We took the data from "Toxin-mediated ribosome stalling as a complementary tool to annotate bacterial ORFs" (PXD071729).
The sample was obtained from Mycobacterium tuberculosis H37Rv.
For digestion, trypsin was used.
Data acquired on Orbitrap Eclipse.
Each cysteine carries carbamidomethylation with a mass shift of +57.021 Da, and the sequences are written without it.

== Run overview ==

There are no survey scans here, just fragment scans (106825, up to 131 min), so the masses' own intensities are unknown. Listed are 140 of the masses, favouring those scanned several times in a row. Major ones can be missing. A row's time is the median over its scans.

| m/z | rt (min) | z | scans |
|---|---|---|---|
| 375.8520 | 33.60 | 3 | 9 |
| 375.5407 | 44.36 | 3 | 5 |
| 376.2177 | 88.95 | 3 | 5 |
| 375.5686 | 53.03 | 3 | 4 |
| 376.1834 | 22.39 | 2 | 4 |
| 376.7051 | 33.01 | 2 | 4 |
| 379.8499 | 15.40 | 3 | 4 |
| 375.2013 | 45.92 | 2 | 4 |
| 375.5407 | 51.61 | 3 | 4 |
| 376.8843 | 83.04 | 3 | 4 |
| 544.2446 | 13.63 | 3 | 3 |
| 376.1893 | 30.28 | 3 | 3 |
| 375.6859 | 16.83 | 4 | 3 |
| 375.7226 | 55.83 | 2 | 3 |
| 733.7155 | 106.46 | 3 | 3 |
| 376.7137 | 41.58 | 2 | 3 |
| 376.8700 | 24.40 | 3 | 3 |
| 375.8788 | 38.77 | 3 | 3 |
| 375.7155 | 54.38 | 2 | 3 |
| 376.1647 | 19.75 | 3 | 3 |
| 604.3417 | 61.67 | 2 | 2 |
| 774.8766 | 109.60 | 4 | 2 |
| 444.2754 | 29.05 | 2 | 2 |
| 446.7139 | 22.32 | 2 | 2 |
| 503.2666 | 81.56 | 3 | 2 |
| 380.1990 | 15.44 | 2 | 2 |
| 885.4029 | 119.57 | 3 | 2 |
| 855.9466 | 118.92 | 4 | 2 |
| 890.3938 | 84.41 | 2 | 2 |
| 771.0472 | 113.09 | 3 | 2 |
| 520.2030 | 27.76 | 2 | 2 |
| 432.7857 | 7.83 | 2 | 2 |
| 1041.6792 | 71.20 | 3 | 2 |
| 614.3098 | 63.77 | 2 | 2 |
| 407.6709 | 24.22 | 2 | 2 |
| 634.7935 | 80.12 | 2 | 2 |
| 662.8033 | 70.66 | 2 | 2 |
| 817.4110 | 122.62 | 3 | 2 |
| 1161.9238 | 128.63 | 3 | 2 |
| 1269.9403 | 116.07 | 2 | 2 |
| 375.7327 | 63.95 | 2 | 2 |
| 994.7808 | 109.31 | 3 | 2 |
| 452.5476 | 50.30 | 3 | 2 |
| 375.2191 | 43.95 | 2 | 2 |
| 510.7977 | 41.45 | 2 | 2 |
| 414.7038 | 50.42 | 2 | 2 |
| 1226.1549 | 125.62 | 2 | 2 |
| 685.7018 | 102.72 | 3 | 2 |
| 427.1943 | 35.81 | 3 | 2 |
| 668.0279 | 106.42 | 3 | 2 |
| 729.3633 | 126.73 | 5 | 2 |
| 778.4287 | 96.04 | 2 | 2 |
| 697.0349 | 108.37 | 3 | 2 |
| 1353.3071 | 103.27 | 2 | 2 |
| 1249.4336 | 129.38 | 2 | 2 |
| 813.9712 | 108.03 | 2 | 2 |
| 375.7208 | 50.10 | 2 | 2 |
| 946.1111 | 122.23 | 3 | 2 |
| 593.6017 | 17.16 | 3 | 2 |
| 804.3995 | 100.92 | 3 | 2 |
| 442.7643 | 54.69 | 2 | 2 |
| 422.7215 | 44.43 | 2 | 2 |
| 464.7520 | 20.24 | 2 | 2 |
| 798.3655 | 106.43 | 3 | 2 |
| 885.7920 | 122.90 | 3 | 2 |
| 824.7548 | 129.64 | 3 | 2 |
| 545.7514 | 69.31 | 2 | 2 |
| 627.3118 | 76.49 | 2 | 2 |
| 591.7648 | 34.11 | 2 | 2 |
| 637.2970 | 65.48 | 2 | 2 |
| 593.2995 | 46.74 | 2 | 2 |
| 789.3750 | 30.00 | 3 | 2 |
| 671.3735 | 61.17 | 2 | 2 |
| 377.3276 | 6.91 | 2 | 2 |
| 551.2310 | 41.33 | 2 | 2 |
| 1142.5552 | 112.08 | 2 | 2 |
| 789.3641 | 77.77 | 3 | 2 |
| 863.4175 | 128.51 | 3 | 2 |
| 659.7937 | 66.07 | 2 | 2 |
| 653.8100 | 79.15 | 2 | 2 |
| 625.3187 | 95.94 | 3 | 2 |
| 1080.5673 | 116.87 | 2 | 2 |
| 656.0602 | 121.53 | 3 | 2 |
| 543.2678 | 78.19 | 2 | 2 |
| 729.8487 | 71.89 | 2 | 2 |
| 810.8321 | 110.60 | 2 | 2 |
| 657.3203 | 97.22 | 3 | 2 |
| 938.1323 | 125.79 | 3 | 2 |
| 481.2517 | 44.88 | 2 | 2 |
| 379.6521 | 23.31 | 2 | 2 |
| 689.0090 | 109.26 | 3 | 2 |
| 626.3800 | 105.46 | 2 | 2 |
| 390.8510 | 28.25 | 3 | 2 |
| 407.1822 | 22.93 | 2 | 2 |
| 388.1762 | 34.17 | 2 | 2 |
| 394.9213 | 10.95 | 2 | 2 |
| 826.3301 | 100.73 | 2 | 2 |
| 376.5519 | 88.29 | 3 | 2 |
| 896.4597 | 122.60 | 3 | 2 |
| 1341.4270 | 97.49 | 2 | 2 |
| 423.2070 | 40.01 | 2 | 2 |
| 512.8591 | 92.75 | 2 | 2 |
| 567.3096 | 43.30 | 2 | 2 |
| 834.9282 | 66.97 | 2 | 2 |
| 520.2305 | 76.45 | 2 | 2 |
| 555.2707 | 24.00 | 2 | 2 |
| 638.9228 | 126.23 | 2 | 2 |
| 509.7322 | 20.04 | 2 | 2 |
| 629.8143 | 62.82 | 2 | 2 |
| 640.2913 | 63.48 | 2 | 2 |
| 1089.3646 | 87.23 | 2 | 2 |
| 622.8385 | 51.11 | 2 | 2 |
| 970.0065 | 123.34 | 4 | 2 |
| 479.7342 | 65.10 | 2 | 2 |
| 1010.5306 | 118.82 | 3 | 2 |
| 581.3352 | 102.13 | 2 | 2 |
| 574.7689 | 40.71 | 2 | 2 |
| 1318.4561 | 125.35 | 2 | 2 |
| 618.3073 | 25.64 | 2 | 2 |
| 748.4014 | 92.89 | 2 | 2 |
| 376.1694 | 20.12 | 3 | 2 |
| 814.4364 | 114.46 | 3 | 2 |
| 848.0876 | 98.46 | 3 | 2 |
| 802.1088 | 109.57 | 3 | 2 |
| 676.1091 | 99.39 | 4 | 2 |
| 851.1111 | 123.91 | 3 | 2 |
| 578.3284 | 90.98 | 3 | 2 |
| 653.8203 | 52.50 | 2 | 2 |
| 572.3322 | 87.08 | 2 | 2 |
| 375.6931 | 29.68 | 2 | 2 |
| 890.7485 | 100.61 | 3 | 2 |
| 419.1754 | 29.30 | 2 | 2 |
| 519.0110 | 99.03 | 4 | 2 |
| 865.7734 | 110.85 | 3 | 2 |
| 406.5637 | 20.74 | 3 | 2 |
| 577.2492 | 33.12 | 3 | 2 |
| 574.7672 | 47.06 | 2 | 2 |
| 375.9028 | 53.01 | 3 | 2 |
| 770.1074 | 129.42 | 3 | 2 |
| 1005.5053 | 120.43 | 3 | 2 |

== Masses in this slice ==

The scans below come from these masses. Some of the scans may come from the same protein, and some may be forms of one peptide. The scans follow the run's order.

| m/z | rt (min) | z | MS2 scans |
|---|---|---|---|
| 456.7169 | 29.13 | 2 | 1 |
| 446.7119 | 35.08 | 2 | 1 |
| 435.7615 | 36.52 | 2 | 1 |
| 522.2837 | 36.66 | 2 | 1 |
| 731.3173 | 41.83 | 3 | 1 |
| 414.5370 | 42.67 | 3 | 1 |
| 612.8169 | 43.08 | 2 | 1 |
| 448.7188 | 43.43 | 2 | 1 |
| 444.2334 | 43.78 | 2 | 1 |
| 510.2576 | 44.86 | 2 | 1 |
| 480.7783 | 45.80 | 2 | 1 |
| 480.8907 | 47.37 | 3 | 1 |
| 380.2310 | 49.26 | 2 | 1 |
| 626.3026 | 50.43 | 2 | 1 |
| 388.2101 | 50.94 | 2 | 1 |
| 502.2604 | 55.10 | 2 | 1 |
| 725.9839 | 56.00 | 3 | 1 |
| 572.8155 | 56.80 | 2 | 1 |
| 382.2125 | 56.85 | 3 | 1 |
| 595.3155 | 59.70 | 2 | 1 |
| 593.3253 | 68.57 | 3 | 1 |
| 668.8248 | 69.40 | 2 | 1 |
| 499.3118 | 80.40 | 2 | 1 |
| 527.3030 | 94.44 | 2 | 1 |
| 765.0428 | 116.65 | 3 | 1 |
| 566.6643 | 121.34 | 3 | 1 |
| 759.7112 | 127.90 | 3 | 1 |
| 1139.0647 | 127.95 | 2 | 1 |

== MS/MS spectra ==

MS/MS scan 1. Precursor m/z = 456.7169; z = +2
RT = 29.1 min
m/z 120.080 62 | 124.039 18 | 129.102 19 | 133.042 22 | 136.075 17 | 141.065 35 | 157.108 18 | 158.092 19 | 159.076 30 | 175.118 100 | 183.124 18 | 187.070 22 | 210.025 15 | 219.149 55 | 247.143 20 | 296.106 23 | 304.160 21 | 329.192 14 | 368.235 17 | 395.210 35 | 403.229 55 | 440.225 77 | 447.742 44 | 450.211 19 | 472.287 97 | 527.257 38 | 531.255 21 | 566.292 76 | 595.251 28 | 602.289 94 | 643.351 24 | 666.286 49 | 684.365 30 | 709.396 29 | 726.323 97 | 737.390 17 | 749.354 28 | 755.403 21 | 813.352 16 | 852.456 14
Top hit: VFASDM[Oxidation]AR, 99%
Ions assigned:
175.12 → y1+
602.29 → y6-CH4SO+
120.08 → immonium F
219.15 → a2+
666.29 → y6+
595.25 → y5+
749.35 → y7-CH4SO+
247.14 → b2+
158.09 → y1-NH3+
157.11 → y1-H2O+
813.35 → y7+
329.19 → y3-CH4SO+
Probably mixed in: RAPDSPLR [z=2] - b4+ 440.23, y4+ 472.29, b5+ 527.26, y6+ 684.37, b7+ 737.39, y7+ 755.40

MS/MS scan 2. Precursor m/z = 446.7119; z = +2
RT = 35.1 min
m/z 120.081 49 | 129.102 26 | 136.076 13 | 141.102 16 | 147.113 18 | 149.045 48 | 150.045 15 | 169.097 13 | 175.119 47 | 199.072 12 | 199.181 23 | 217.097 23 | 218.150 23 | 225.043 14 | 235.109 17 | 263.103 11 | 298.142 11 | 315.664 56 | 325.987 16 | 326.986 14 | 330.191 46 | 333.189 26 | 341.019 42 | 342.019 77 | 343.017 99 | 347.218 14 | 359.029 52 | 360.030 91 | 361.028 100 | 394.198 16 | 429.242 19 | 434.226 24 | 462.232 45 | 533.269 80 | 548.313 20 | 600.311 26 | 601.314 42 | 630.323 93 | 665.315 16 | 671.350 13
Top hit: FDPAESAR, 99%
Ions assigned:
630.32 → y6+
533.27 → y5+
315.66 → y6++
120.08 → immonium F
175.12 → y1+
462.23 → y4+
333.19 → y3+
235.11 → a2+
263.10 → b2+
298.14 → internal PAE

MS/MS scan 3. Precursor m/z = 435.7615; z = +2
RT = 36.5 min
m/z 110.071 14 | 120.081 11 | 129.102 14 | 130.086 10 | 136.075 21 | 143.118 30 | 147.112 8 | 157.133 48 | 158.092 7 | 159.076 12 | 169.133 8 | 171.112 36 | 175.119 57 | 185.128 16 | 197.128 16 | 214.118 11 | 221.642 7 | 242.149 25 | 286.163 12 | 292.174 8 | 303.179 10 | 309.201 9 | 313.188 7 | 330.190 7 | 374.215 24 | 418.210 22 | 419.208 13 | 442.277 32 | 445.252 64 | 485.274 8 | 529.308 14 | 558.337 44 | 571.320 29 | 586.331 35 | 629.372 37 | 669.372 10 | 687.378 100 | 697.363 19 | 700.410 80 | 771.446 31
Top hit: VAAALAAGAR, 99%
Ions assigned:
700.41 → y8+
445.25 → y5+
175.12 → y1+
558.34 → y6+
629.37 → y7+
171.11 → b2+
771.45 → y9+
143.12 → a2+
242.15 → b3+
374.22 → y4+
214.12 → internal AAA
303.18 → y3+
158.09 → y1-NH3+
313.19 → b4+
Probably mixed in: ALTGSPVAR [z=2] - b2+ 185.13, y4+ 442.28, y5+ 529.31, y6+ 586.33, y7+ 687.38

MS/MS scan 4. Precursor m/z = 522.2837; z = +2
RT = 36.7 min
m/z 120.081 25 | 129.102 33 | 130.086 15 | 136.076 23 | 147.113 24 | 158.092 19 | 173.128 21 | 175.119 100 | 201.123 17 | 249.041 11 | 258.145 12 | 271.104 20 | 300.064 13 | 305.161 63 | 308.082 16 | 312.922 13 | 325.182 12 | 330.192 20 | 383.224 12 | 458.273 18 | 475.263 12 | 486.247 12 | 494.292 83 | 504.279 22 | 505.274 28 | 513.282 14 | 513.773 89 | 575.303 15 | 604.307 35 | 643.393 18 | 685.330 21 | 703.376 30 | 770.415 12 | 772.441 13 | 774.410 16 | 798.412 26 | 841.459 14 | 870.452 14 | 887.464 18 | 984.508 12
Top hit: RDEGVAGLAR, 99%
Ions assigned:
175.12 → y1+
513.77 → parent-NH3++
798.41 → b8+
685.33 → b7+
158.09 → y1-NH3+
643.39 → y7+
887.46 → y9+
513.28 → parent-H2O++
772.44 → y8+
770.42 → a8+

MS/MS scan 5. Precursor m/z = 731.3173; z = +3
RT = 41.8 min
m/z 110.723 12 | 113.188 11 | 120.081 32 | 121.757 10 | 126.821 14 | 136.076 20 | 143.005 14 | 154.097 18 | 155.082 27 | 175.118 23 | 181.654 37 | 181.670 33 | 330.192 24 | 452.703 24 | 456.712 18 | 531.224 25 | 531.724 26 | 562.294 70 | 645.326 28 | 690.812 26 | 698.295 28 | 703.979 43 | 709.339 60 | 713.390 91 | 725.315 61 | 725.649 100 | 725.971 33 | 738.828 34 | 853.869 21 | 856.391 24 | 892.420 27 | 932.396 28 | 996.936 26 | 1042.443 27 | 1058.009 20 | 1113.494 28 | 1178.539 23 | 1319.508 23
Top hit: QAEGTDNPHEADAFM[Oxidation]STAQR, 90%
Ions assigned:
725.65 → parent-NH3+++
562.29 → y5+
725.32 → parent-H2O+++
709.34 → y6+
738.83 → y13++
120.08 → immonium F
645.33 → y6-CH4SO+
932.40 → y17++
1113.49 → y10+
1042.44 → y9+
531.72 → b10-H2O++ M+1
531.22 → b10-H2O++
856.39 → y7+
175.12 → y1+
1178.54 → y11-CH4SO+
1319.51 → b13-NH3+

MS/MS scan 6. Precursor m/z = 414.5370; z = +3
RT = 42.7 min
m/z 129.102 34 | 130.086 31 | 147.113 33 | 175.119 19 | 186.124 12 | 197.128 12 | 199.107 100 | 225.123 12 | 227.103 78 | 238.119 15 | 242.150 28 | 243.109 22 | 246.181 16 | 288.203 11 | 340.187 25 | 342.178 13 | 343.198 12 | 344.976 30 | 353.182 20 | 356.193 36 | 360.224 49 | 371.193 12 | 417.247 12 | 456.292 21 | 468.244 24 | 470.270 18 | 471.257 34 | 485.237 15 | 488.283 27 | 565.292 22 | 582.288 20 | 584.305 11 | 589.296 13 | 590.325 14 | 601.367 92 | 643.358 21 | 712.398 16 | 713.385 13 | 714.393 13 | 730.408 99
Top hit: not identified

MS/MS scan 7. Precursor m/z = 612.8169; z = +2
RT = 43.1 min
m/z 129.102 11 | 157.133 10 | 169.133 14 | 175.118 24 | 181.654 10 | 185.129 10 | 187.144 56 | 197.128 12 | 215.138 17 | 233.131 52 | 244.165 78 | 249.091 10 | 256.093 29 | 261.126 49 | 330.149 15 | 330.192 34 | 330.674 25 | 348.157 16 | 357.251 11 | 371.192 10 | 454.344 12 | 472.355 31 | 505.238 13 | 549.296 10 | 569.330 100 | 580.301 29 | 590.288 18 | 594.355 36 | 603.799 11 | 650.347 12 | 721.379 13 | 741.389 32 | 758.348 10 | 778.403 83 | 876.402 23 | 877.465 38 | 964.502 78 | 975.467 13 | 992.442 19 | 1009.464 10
Top hit: M[Oxidation]LSVGATTTATR, 99%
Ions assigned:
778.40 → y8+
964.50 → y10+
233.13 → a2+
261.13 → b2+
877.47 → y9+
175.12 → y1+
348.16 → b3+
330.15 → b3-H2O+
721.38 → y7+
650.35 → y6+
197.13 → b2-CH4SO+
549.30 → y5+

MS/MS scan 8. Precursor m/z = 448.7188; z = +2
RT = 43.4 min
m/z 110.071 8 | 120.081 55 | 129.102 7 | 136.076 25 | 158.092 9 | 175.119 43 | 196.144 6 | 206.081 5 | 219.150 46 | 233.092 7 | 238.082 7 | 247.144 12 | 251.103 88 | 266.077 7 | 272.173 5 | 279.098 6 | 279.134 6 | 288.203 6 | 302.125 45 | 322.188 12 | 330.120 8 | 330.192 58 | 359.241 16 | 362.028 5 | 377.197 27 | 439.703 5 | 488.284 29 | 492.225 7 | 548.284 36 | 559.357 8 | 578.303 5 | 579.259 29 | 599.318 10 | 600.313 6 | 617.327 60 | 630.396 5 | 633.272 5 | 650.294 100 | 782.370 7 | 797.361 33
Against scan 1, this peptide measures about 16.00 Da lighter. Recurring here: that scan's b2+ and y1+. Shifted by that mass: scan 1's y5+ to 579.26, y6+ to 650.29, y7+ to 797.36.
Top hit: VFASDMAR, 99%
Ions assigned:
650.29 → y6+
120.08 → immonium F
219.15 → a2+
175.12 → y1+
797.36 → y7+
579.26 → y5+
377.20 → y3+
247.14 → b2+
158.09 → y1-NH3+
492.23 → y4+
633.27 → b6-H2O+

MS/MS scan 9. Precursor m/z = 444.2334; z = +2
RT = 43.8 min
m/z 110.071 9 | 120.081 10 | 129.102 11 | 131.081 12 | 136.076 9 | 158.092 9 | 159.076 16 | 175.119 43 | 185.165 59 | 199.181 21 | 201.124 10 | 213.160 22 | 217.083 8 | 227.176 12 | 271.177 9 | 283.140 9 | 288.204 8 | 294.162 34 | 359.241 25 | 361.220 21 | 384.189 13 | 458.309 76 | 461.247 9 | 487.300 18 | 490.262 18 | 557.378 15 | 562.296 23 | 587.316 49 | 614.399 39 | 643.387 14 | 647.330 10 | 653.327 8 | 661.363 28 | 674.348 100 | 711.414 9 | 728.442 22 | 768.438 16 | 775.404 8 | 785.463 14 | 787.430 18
Top hit: DEGVAGLAR, 90%
Ions assigned:
175.12 → y1+
359.24 → y3+
487.30 → y5+
643.39 → y7+
158.09 → y1-NH3+
217.08 → a2+
Probably mixed in: TGNGVVALR [z=2] - b2+ 159.08, y2+ 288.20, y4+ 458.31, y5+ 557.38, y6+ 614.40, y7+ 728.44, y8+ 785.46

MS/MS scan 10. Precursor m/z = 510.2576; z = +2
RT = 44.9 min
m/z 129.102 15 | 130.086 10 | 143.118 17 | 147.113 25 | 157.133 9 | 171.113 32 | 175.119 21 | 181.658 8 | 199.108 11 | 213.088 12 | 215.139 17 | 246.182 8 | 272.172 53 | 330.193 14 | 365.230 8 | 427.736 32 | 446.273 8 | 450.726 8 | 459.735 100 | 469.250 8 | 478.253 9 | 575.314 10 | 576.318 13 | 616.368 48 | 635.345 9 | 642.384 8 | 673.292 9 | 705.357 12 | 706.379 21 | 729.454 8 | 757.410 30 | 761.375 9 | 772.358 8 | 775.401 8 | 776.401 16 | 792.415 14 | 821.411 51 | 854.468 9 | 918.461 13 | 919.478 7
Top hit: TPDAEM[Oxidation]IVK, 99%
Ions assigned:
459.74 → y8++
821.41 → y7+
427.74 → y8-CH4SO++
171.11 → a2+
757.41 → y7-CH4SO+
147.11 → y1+
706.38 → y6+
129.10 → y1-H2O+
918.46 → y8+
199.11 → b2+
130.09 → y1-NH3+
854.47 → y8-CH4SO+
635.35 → y5+
673.29 → internal PDAEM[Oxidation]I
246.18 → y2+
450.73 → y8-H2O++
642.38 → y6-CH4SO+

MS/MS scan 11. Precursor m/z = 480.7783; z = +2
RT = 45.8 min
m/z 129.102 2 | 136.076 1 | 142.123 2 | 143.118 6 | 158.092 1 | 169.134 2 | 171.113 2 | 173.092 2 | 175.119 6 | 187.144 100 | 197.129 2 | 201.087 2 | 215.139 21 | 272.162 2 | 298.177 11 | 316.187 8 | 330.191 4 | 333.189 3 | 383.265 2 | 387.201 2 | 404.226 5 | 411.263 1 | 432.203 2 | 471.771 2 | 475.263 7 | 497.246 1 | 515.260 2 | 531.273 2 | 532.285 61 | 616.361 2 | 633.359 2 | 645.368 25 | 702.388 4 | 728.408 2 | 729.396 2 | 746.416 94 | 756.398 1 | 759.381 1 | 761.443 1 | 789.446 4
Top hit: TITIGAAGTR, 99%
Ions assigned:
187.14 → a2+
746.42 → y8+
532.29 → y6+
645.37 → y7+
215.14 → b2+
298.18 → b3-H2O+
316.19 → b3+
475.26 → y5+
143.12 → internal IG-CO
175.12 → y1+
404.23 → y4+
333.19 → y3+
272.16 → internal TIG
515.26 → y6-NH3+
471.77 → parent-H2O++
387.20 → y4-NH3+
197.13 → b2-H2O+
728.41 → y8-H2O+
729.40 → y8-NH3+
171.11 → internal IG
411.26 → b4-H2O+
158.09 → y1-NH3+

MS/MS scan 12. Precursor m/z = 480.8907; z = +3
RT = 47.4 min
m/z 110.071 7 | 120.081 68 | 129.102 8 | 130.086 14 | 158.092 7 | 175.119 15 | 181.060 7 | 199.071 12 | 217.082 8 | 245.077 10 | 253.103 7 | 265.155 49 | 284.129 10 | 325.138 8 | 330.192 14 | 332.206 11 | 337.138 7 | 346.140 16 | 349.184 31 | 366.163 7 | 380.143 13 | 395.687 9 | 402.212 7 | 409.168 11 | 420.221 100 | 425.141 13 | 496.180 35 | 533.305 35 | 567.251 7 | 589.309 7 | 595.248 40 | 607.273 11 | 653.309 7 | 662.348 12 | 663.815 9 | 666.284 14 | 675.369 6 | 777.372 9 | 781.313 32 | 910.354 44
Top hit: TTAETFHAM[Oxidation]YPR, 90%
Ions assigned:
120.08 → immonium F
175.12 → y1+
395.69 → y6++
158.09 → y1-NH3+
589.31 → y5-CH4SO+
653.31 → y5+
110.07 → immonium H
Probably mixed in: DGHDAVADEIASSR [z=3] - y3+ 349.18, y4+ 420.22, b4+ 425.14, b5+ 496.18, y5+ 533.31, b6+ 595.25, y6+ 662.35, b7+ 666.28, y7+ 777.37, b8+ 781.31, b9+ 910.35

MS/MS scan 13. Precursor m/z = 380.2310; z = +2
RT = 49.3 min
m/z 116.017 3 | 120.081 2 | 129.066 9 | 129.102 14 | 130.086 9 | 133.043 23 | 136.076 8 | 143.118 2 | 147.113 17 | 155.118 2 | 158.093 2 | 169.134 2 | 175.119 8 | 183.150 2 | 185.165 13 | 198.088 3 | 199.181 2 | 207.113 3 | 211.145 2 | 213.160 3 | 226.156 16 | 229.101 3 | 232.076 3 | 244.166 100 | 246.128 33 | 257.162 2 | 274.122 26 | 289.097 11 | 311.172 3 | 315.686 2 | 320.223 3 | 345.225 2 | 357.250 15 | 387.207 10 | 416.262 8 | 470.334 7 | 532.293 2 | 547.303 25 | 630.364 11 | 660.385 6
Top hit: VLMAAVR, 99%
Ions assigned:
547.30 → y5+
185.17 → a2+
175.12 → y1+
416.26 → y4+
660.39 → y6+
213.16 → b2+
257.16 → y2-NH3+
158.09 → y1-NH3+
345.23 → y3+
Probably mixed in: GACLLPK [z=2] - b2+ 129.07, y1+ 147.11, y2+ 244.17, b3+ 289.10, y3+ 357.25, y4+ 470.33, y5+ 630.36

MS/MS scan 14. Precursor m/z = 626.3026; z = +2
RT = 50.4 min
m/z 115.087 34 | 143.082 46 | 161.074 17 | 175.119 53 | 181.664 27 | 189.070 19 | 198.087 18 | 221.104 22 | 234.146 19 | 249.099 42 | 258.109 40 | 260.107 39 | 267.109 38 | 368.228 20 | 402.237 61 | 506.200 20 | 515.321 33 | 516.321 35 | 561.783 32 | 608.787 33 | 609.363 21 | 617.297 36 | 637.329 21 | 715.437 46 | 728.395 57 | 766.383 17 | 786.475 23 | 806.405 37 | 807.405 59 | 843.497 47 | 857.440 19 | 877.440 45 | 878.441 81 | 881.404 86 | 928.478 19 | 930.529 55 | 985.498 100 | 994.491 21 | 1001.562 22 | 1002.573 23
Top hit: EHGAEPDLLDR, 99%
Ions assigned:
985.50 → y9+
728.40 → y6+
175.12 → y1+
249.10 → b2-H2O+
258.11 → internal GAE
267.11 → b2+
617.30 → parent-H2O++
516.32 → y4+
561.78 → y10++
506.20 → b5-H2O+
928.48 → y8+
857.44 → y7+

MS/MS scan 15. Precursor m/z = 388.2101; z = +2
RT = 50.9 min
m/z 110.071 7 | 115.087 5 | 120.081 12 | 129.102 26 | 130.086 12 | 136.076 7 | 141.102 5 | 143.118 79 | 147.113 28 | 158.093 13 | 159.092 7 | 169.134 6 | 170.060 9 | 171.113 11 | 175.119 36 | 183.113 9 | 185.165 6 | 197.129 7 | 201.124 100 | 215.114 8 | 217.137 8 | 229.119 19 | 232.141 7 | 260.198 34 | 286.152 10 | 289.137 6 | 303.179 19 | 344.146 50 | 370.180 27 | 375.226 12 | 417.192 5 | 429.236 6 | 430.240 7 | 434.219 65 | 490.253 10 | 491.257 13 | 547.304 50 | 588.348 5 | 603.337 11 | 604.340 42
Top hit: DLIMAGR, 99%
Ions assigned:
201.12 → a2+
434.22 → y4+
547.30 → y5+
175.12 → y1+
303.18 → y3+
229.12 → b2+
158.09 → y1-NH3+
286.15 → y3-NH3+
215.11 → y2-NH3+
232.14 → y2+
417.19 → y4-NH3+

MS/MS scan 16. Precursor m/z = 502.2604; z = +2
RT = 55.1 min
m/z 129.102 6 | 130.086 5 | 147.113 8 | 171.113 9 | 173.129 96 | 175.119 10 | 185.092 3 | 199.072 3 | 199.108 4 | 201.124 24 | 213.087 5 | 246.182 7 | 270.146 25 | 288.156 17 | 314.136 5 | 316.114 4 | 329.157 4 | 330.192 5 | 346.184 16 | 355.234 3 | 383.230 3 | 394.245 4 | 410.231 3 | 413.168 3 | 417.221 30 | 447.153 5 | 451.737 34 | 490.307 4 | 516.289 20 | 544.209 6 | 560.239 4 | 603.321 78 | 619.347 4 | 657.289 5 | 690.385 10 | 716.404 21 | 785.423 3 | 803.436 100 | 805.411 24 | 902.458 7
Compared with scan 10, this peptide measures about 15.99 Da lighter. The peaks in common include that scan's b2+, y1+ and y2+. Shifted by that mass, divided by the ion's charge: that scan's y5+ to 619.35, y6+ to 690.39, y7+ to 805.41, y8+ to 902.46, y8++ to 451.74.
Top hit: TPDAEMIVK, 99%
Ions assigned:
451.74 → y8++
805.41 → y7+
690.39 → y6+
171.11 → a2+
147.11 → y1+
246.18 → y2+
902.46 → y8+
129.10 → y1-H2O+
130.09 → y1-NH3+
314.14 → b3+
490.31 → y4+
199.11 → b2+
619.35 → y5+

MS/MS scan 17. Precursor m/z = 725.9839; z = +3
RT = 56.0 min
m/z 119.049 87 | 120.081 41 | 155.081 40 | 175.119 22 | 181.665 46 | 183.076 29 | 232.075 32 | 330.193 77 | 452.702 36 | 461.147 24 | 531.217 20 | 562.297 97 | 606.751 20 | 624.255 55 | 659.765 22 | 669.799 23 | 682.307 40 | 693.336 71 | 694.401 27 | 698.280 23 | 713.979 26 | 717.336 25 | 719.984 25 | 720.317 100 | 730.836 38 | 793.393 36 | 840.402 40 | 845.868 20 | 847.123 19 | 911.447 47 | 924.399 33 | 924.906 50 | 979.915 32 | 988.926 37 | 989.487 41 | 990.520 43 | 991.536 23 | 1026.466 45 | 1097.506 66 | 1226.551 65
Relative to scan 5, the neutral mass is about 16.00 Da lighter. Recurring here: scan 5's y1+ and y5+. Moved by the same mass, divided by the ion's charge: that scan's y6+ to 693.34, y7+ to 840.40, y10+ to 1097.51, y13++ to 730.84, y17++ to 924.40.
Top hit: QAEGTDNPHEADAFMSTAQR, 99%
Ions assigned:
720.32 → parent-NH3+++
562.30 → y5+
693.34 → y6+
1097.51 → y10+
1226.55 → y11+
624.26 → b12-H2O++
924.91 → y17++ M+1
911.45 → y8+
1026.47 → y9+
120.08 → immonium F
840.40 → y7+
682.31 → y12++
730.84 → y13++
988.93 → y18++
924.40 → y17++
979.92 → y18-H2O++
183.08 → b2-NH3+
719.98 → parent-H2O+++
698.28 → b7-H2O+
175.12 → y1+
659.77 → b13-H2O++
531.22 → b10-H2O++

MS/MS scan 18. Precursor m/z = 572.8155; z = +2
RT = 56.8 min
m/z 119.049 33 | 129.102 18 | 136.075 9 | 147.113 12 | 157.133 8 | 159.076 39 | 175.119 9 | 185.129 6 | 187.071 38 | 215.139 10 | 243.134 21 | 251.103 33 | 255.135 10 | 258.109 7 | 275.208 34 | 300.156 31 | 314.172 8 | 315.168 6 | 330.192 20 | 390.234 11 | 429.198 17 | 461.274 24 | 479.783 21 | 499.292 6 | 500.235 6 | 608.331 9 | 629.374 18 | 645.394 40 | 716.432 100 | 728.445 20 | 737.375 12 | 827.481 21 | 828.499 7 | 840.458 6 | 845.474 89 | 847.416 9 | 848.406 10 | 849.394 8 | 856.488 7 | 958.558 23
Top hit: DALEAALADKK, 99%
Ions assigned:
716.43 → y7+
845.47 → y8+
645.39 → y6+
159.08 → a2+
187.07 → b2+
275.21 → y2+
300.16 → b3+
461.27 → y4+
958.56 → y9+
243.13 → internal LE
479.78 → y9++
129.10 → y1-H2O+
429.20 → b4+
147.11 → y1+
390.23 → y3+
215.14 → internal LE-CO
314.17 → internal ALE
157.13 → internal AL-CO
500.24 → b5+
185.13 → internal AL
315.17 → internal ADK

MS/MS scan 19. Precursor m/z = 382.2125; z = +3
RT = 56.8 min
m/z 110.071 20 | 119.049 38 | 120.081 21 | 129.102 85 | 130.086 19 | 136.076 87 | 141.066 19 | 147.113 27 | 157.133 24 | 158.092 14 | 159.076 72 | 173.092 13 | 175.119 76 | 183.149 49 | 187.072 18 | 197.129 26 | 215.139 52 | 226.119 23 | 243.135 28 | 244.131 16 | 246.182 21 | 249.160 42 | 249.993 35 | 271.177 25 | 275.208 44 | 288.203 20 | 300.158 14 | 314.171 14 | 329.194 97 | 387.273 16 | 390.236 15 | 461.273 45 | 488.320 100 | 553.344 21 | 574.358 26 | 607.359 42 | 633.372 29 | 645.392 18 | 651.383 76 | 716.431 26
The same neutral mass as scan 18, at another charge and at about the same time. The peaks in common include that scan's b2+, b3+, y1+, y2+, y3+, y4+, y6+ and y7+.
Top hit: DALEAALADKK, 99%
Ions assigned:
129.10 → y1-H2O+
159.08 → a2+
461.27 → y4+
275.21 → y2+
147.11 → y1+
574.36 → y5+
716.43 → y7+
130.09 → y1-NH3+
187.07 → b2+
645.39 → y6+
390.24 → y3+
314.17 → internal ALE
300.16 → b3+

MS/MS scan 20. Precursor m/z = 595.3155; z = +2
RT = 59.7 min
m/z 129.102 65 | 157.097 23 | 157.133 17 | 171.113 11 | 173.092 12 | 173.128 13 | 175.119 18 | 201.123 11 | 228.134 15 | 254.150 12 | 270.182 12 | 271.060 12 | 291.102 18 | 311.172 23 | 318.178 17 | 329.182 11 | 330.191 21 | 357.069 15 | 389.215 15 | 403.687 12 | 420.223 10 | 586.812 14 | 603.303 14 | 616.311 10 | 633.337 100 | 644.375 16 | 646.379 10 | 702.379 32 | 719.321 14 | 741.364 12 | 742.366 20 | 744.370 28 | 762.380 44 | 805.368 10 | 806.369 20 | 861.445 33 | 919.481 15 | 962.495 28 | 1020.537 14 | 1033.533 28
Top hit: GVATVEPFAGNK, 99%
Ions assigned:
633.34 → y6+
129.10 → a2+
762.38 → y7+
861.45 → y8+
744.37 → y7-H2O+
962.50 → y9+
1033.53 → y10+
311.17 → b4-H2O+
157.10 → b2+
318.18 → y3+
228.13 → b3+
389.22 → y4+
173.13 → internal TV-CO
173.09 → internal AT
171.11 → internal VA
329.18 → b4+
201.12 → internal TV
616.31 → y6-NH3+

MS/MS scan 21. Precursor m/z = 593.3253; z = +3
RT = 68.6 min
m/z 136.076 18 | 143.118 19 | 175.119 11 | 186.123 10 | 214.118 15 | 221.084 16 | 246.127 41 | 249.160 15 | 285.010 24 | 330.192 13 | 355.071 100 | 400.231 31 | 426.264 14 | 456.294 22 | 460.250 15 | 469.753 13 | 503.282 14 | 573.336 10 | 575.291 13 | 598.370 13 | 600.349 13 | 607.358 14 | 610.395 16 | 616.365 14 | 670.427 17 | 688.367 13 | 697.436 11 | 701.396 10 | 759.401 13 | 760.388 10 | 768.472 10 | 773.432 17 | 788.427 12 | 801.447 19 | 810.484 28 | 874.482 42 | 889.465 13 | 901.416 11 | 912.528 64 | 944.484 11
Top hit: AGRQARLGNNPELPGAR picked at isotope +1, 60% or another sequence or form, 40%
Ions assigned:
400.23 → y4+
810.48 → b8+
175.12 → y1+

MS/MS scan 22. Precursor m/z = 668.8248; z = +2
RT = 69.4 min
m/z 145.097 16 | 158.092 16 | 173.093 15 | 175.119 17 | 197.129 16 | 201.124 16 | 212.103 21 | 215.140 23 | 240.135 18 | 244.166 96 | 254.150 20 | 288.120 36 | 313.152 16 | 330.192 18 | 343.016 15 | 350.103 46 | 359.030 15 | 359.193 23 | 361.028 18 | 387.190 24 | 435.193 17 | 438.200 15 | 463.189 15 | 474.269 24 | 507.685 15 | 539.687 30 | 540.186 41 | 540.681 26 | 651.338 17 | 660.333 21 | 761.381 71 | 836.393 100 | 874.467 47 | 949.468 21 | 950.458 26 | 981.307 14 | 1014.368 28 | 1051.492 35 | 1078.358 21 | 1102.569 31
Top hit: SM[Oxidation]DLLTADGEIR, 99%
Ions assigned:
761.38 → y7+
874.47 → y8+
350.10 → b3+
288.12 → internal TAD
1102.57 → y10+
474.27 → y4+
660.33 → y6+
175.12 → y1+
435.19 → a4+
158.09 → y1-NH3+
463.19 → b4+

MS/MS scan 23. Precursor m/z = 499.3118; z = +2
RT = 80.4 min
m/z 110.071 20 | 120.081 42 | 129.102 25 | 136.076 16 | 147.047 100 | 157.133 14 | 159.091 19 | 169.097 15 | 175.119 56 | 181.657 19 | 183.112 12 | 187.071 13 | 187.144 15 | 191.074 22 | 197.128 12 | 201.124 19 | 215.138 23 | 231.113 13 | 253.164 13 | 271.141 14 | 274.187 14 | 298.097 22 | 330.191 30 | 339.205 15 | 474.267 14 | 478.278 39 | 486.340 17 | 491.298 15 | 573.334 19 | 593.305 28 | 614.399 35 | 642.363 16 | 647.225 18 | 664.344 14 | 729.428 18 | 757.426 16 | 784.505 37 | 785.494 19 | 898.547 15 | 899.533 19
Top hit: VNGLQVVLR, 99%
Ions assigned:
175.12 → y1+
784.51 → y7+
614.40 → y5+
486.34 → y4+
898.55 → y8+
271.14 → b3+
Probably mixed in: CHSFDADADGFVR [z=3] - y2+ 274.19, b2+ 298.10, y4+ 478.28, y5+ 593.31, b5+ 647.23, y6+ 664.34

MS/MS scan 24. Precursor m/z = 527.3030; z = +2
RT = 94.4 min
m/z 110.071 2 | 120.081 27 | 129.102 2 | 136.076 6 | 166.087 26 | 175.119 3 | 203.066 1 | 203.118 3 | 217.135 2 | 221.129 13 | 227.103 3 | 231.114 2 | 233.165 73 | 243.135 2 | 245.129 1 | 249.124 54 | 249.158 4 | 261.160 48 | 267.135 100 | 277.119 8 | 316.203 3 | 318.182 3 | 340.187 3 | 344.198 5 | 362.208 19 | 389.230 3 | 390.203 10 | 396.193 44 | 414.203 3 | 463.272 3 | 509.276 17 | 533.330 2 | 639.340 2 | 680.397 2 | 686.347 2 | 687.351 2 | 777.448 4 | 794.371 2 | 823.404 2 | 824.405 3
Top hit: YLPFLATTK, 90%
Ions assigned:
120.08 → immonium F
136.08 → immonium Y
777.45 → y7+
249.16 → a2+
389.23 → y7++
680.40 → y6+
533.33 → y5+
129.10 → y1-H2O+

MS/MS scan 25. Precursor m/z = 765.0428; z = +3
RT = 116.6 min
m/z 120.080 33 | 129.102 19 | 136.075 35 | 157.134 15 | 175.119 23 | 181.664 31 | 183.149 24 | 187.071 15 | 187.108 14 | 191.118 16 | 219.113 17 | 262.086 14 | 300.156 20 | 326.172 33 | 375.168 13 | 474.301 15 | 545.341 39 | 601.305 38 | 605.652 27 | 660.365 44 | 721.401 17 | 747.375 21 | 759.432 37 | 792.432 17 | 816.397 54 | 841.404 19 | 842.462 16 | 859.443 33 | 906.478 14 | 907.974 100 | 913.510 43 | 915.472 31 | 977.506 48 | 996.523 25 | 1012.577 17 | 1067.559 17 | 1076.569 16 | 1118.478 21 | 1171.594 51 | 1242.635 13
Top hit: AFAGAAGDQVDDVVAM[Oxidation]VDALVSR, 90%
Ions assigned:
977.51 → y9+
660.37 → y6+
913.51 → y9-CH4SO+
545.34 → y5+
759.43 → y7+
120.08 → immonium F
175.12 → y1+
1118.48 → b12+
300.16 → internal DAL
1012.58 → y10-CH4SO+
219.11 → b2+
191.12 → a2+
1076.57 → y10+
474.30 → y4+
906.48 → y8+

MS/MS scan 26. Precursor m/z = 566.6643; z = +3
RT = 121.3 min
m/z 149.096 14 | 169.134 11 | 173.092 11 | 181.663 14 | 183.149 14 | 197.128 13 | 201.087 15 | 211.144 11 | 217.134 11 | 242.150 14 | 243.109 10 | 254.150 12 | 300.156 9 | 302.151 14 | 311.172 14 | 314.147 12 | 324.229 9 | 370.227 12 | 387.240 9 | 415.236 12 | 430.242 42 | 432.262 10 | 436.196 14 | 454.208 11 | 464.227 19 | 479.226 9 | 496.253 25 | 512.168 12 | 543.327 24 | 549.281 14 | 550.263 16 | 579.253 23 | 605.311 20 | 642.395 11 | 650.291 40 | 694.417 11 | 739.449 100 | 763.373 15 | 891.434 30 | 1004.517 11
Top hit: AALPFGLW[Trp->Kynurenin]VPVLPGTR, 35% or another sequence or form, 65%
Ions assigned:
739.45 → y7+
430.24 → y4+
543.33 → y5+
605.31 → internal PFGLW[Trp->Kynurenin]
302.15 → internal PFG
370.23 → y7++
415.24 → internal LPFG
642.40 → y6+

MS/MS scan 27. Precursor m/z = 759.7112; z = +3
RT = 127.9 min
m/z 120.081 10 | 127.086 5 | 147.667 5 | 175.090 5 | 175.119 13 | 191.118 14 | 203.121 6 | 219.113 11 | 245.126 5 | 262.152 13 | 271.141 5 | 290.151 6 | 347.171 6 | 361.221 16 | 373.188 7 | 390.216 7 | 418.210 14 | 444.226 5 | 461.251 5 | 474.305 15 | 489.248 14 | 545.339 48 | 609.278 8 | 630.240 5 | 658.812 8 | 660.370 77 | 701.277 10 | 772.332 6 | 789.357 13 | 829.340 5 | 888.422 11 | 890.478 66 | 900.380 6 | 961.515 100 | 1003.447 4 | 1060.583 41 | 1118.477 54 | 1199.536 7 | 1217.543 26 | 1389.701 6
Against scan 25, the neutral mass is about 15.99 Da lighter. Shared peaks include that scan's b2+, b12+, y1+, y4+, y5+ and y6+. Moved by the same mass: scan 25's y8+ to 890.48, y9+ to 961.52, y10+ to 1060.58.
Top hit: AFAGAAGDQVDDVVAMVDALVSR, 99%
Ions assigned:
961.52 → y9+
660.37 → y6+
890.48 → y8+
1118.48 → b12+
545.34 → y5+
1060.58 → y10+
1217.54 → b13+
361.22 → y3+
474.31 → y4+
191.12 → a2+
489.25 → b6+
418.21 → b5+
789.36 → b9+
262.15 → y2+
175.12 → y1+
888.42 → b10+
219.11 → b2+
120.08 → immonium F
1199.54 → b13-H2O+
390.22 → a5+
772.33 → b9-NH3+
290.15 → b3+
1389.70 → y13+
347.17 → b4+
461.25 → a6+
271.14 → internal AGAA
245.13 → y2-NH3+
1003.45 → b11+

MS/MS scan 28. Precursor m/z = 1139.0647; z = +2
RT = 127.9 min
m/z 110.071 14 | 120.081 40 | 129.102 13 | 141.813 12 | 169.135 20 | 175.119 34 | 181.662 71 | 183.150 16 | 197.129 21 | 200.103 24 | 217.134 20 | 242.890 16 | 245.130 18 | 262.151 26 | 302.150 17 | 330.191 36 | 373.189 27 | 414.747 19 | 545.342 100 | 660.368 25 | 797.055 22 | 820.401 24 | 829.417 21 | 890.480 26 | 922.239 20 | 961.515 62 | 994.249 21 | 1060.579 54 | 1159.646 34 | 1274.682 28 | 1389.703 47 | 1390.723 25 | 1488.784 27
The same neutral mass as scan 27, at another charge and at about the same time. Recurring here: scan 27's y1+, y2+, y5+, y6+, y8+, y9+, y10+ and y13+.
Top hit: AFAGAAGDQVDDVVAMVDALVSR, 99%
Ions assigned:
545.34 → y5+
961.52 → y9+
1060.58 → y10+
1389.70 → y13+
120.08 → immonium F
175.12 → y1+
1159.65 → y11+
1274.68 → y12+
1488.78 → y14+
890.48 → y8+
262.15 → y2+
660.37 → y6+
200.10 → internal AGA

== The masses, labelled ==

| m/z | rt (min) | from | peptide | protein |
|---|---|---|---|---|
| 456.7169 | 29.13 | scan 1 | VFASDM[Oxidation]AR | dprE1 |
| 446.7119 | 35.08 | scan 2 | FDPAESAR | Phage-related replication protein (I6XWK6) |
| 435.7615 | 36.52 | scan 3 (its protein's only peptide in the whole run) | VAAALAAGAR | DhaL domain-containing protein (P95120) (rests on one peptide) |
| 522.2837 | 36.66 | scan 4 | RDEGVAGLAR | eccE1 |
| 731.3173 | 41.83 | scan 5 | QAEGTDNPHEADAFM[Oxidation]STAQR | Uncharacterized protein (O07428) |
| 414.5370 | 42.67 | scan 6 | unknown | - |
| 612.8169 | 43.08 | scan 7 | M[Oxidation]LSVGATTTATR | dprE1 |
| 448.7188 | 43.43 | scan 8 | VFASDMAR | dprE1 |
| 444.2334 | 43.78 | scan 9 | DEGVAGLAR | eccE1 |
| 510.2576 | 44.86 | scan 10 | TPDAEM[Oxidation]IVK | dprE1 |
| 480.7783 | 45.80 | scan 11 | TITIGAAGTR | Uncharacterized protein (O07428) |
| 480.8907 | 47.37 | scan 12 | TTAETFHAM[Oxidation]YPR | dprE1 |
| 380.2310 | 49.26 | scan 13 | VLMAAVR | purB |
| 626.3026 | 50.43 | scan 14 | EHGAEPDLLDR | purB |
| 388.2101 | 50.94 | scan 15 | DLIMAGR | purB |
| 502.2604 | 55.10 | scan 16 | TPDAEMIVK | dprE1 |
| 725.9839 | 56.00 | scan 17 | QAEGTDNPHEADAFMSTAQR | Uncharacterized protein (O07428) |
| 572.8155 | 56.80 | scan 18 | DALEAALADKK | purB |
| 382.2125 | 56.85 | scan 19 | DALEAALADKK | purB |
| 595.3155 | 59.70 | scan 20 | GVATVEPFAGNK | Phage-related replication protein (I6XWK6) |
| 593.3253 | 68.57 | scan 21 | AGRQARLGNNPELPGAR picked at isotope +1 (uncertain) | Uncharacterized protein (O07428), if the peptide is right |
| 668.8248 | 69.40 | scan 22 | SM[Oxidation]DLLTADGEIR | dprE1 |
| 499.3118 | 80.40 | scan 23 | VNGLQVVLR | purB |
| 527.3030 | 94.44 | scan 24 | YLPFLATTK | purB |
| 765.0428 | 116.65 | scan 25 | AFAGAAGDQVDDVVAM[Oxidation]VDALVSR | purB |
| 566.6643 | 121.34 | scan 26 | AALPFGLW[Trp->Kynurenin]VPVLPGTR (only a guess) | dprE1, if the peptide is right |
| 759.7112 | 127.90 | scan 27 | AFAGAAGDQVDDVVAMVDALVSR | purB |
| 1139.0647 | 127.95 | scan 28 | AFAGAAGDQVDDVVAMVDALVSR | purB |

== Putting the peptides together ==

- Scans 1, 7, 8, 10, 12, 16 and 22: 5 peptides of Decaprenylphosphoryl-beta-D-ribose oxidase (dprE1, P9WJF1). These scans cover residues 1-12, 29-37, 148-159, 422-433 and 449-456 of its 461 residues. Scan 26 may belong here too.
- Scans 2 and 20: 2 peptides of Phage-related replication protein (Rv0923c, I6XWK6). These scans cover residues 46-57 and 228-235 of its 354 residues.
- Scans 4 and 9: 2 peptides of ESX-1 secretion system protein EccE1 (eccE1, P9WJE9). These scans cover residues 201-210 of its 462 residues.
- Scans 5, 11 and 17: 2 peptides of Uncharacterized protein (Rv0184, O07428). These scans cover residues 16-35 and 64-73 of its 249 residues. Scan 21 may belong here too.
- Scans 13, 14, 15, 18, 19, 23, 24, 25, 27 and 28: 7 peptides of Adenylosuccinate lyase (purB, I6XWA1). These scans cover residues 139-145, 292-300, 364-379, 404-414 and 426-459 of its 472 residues.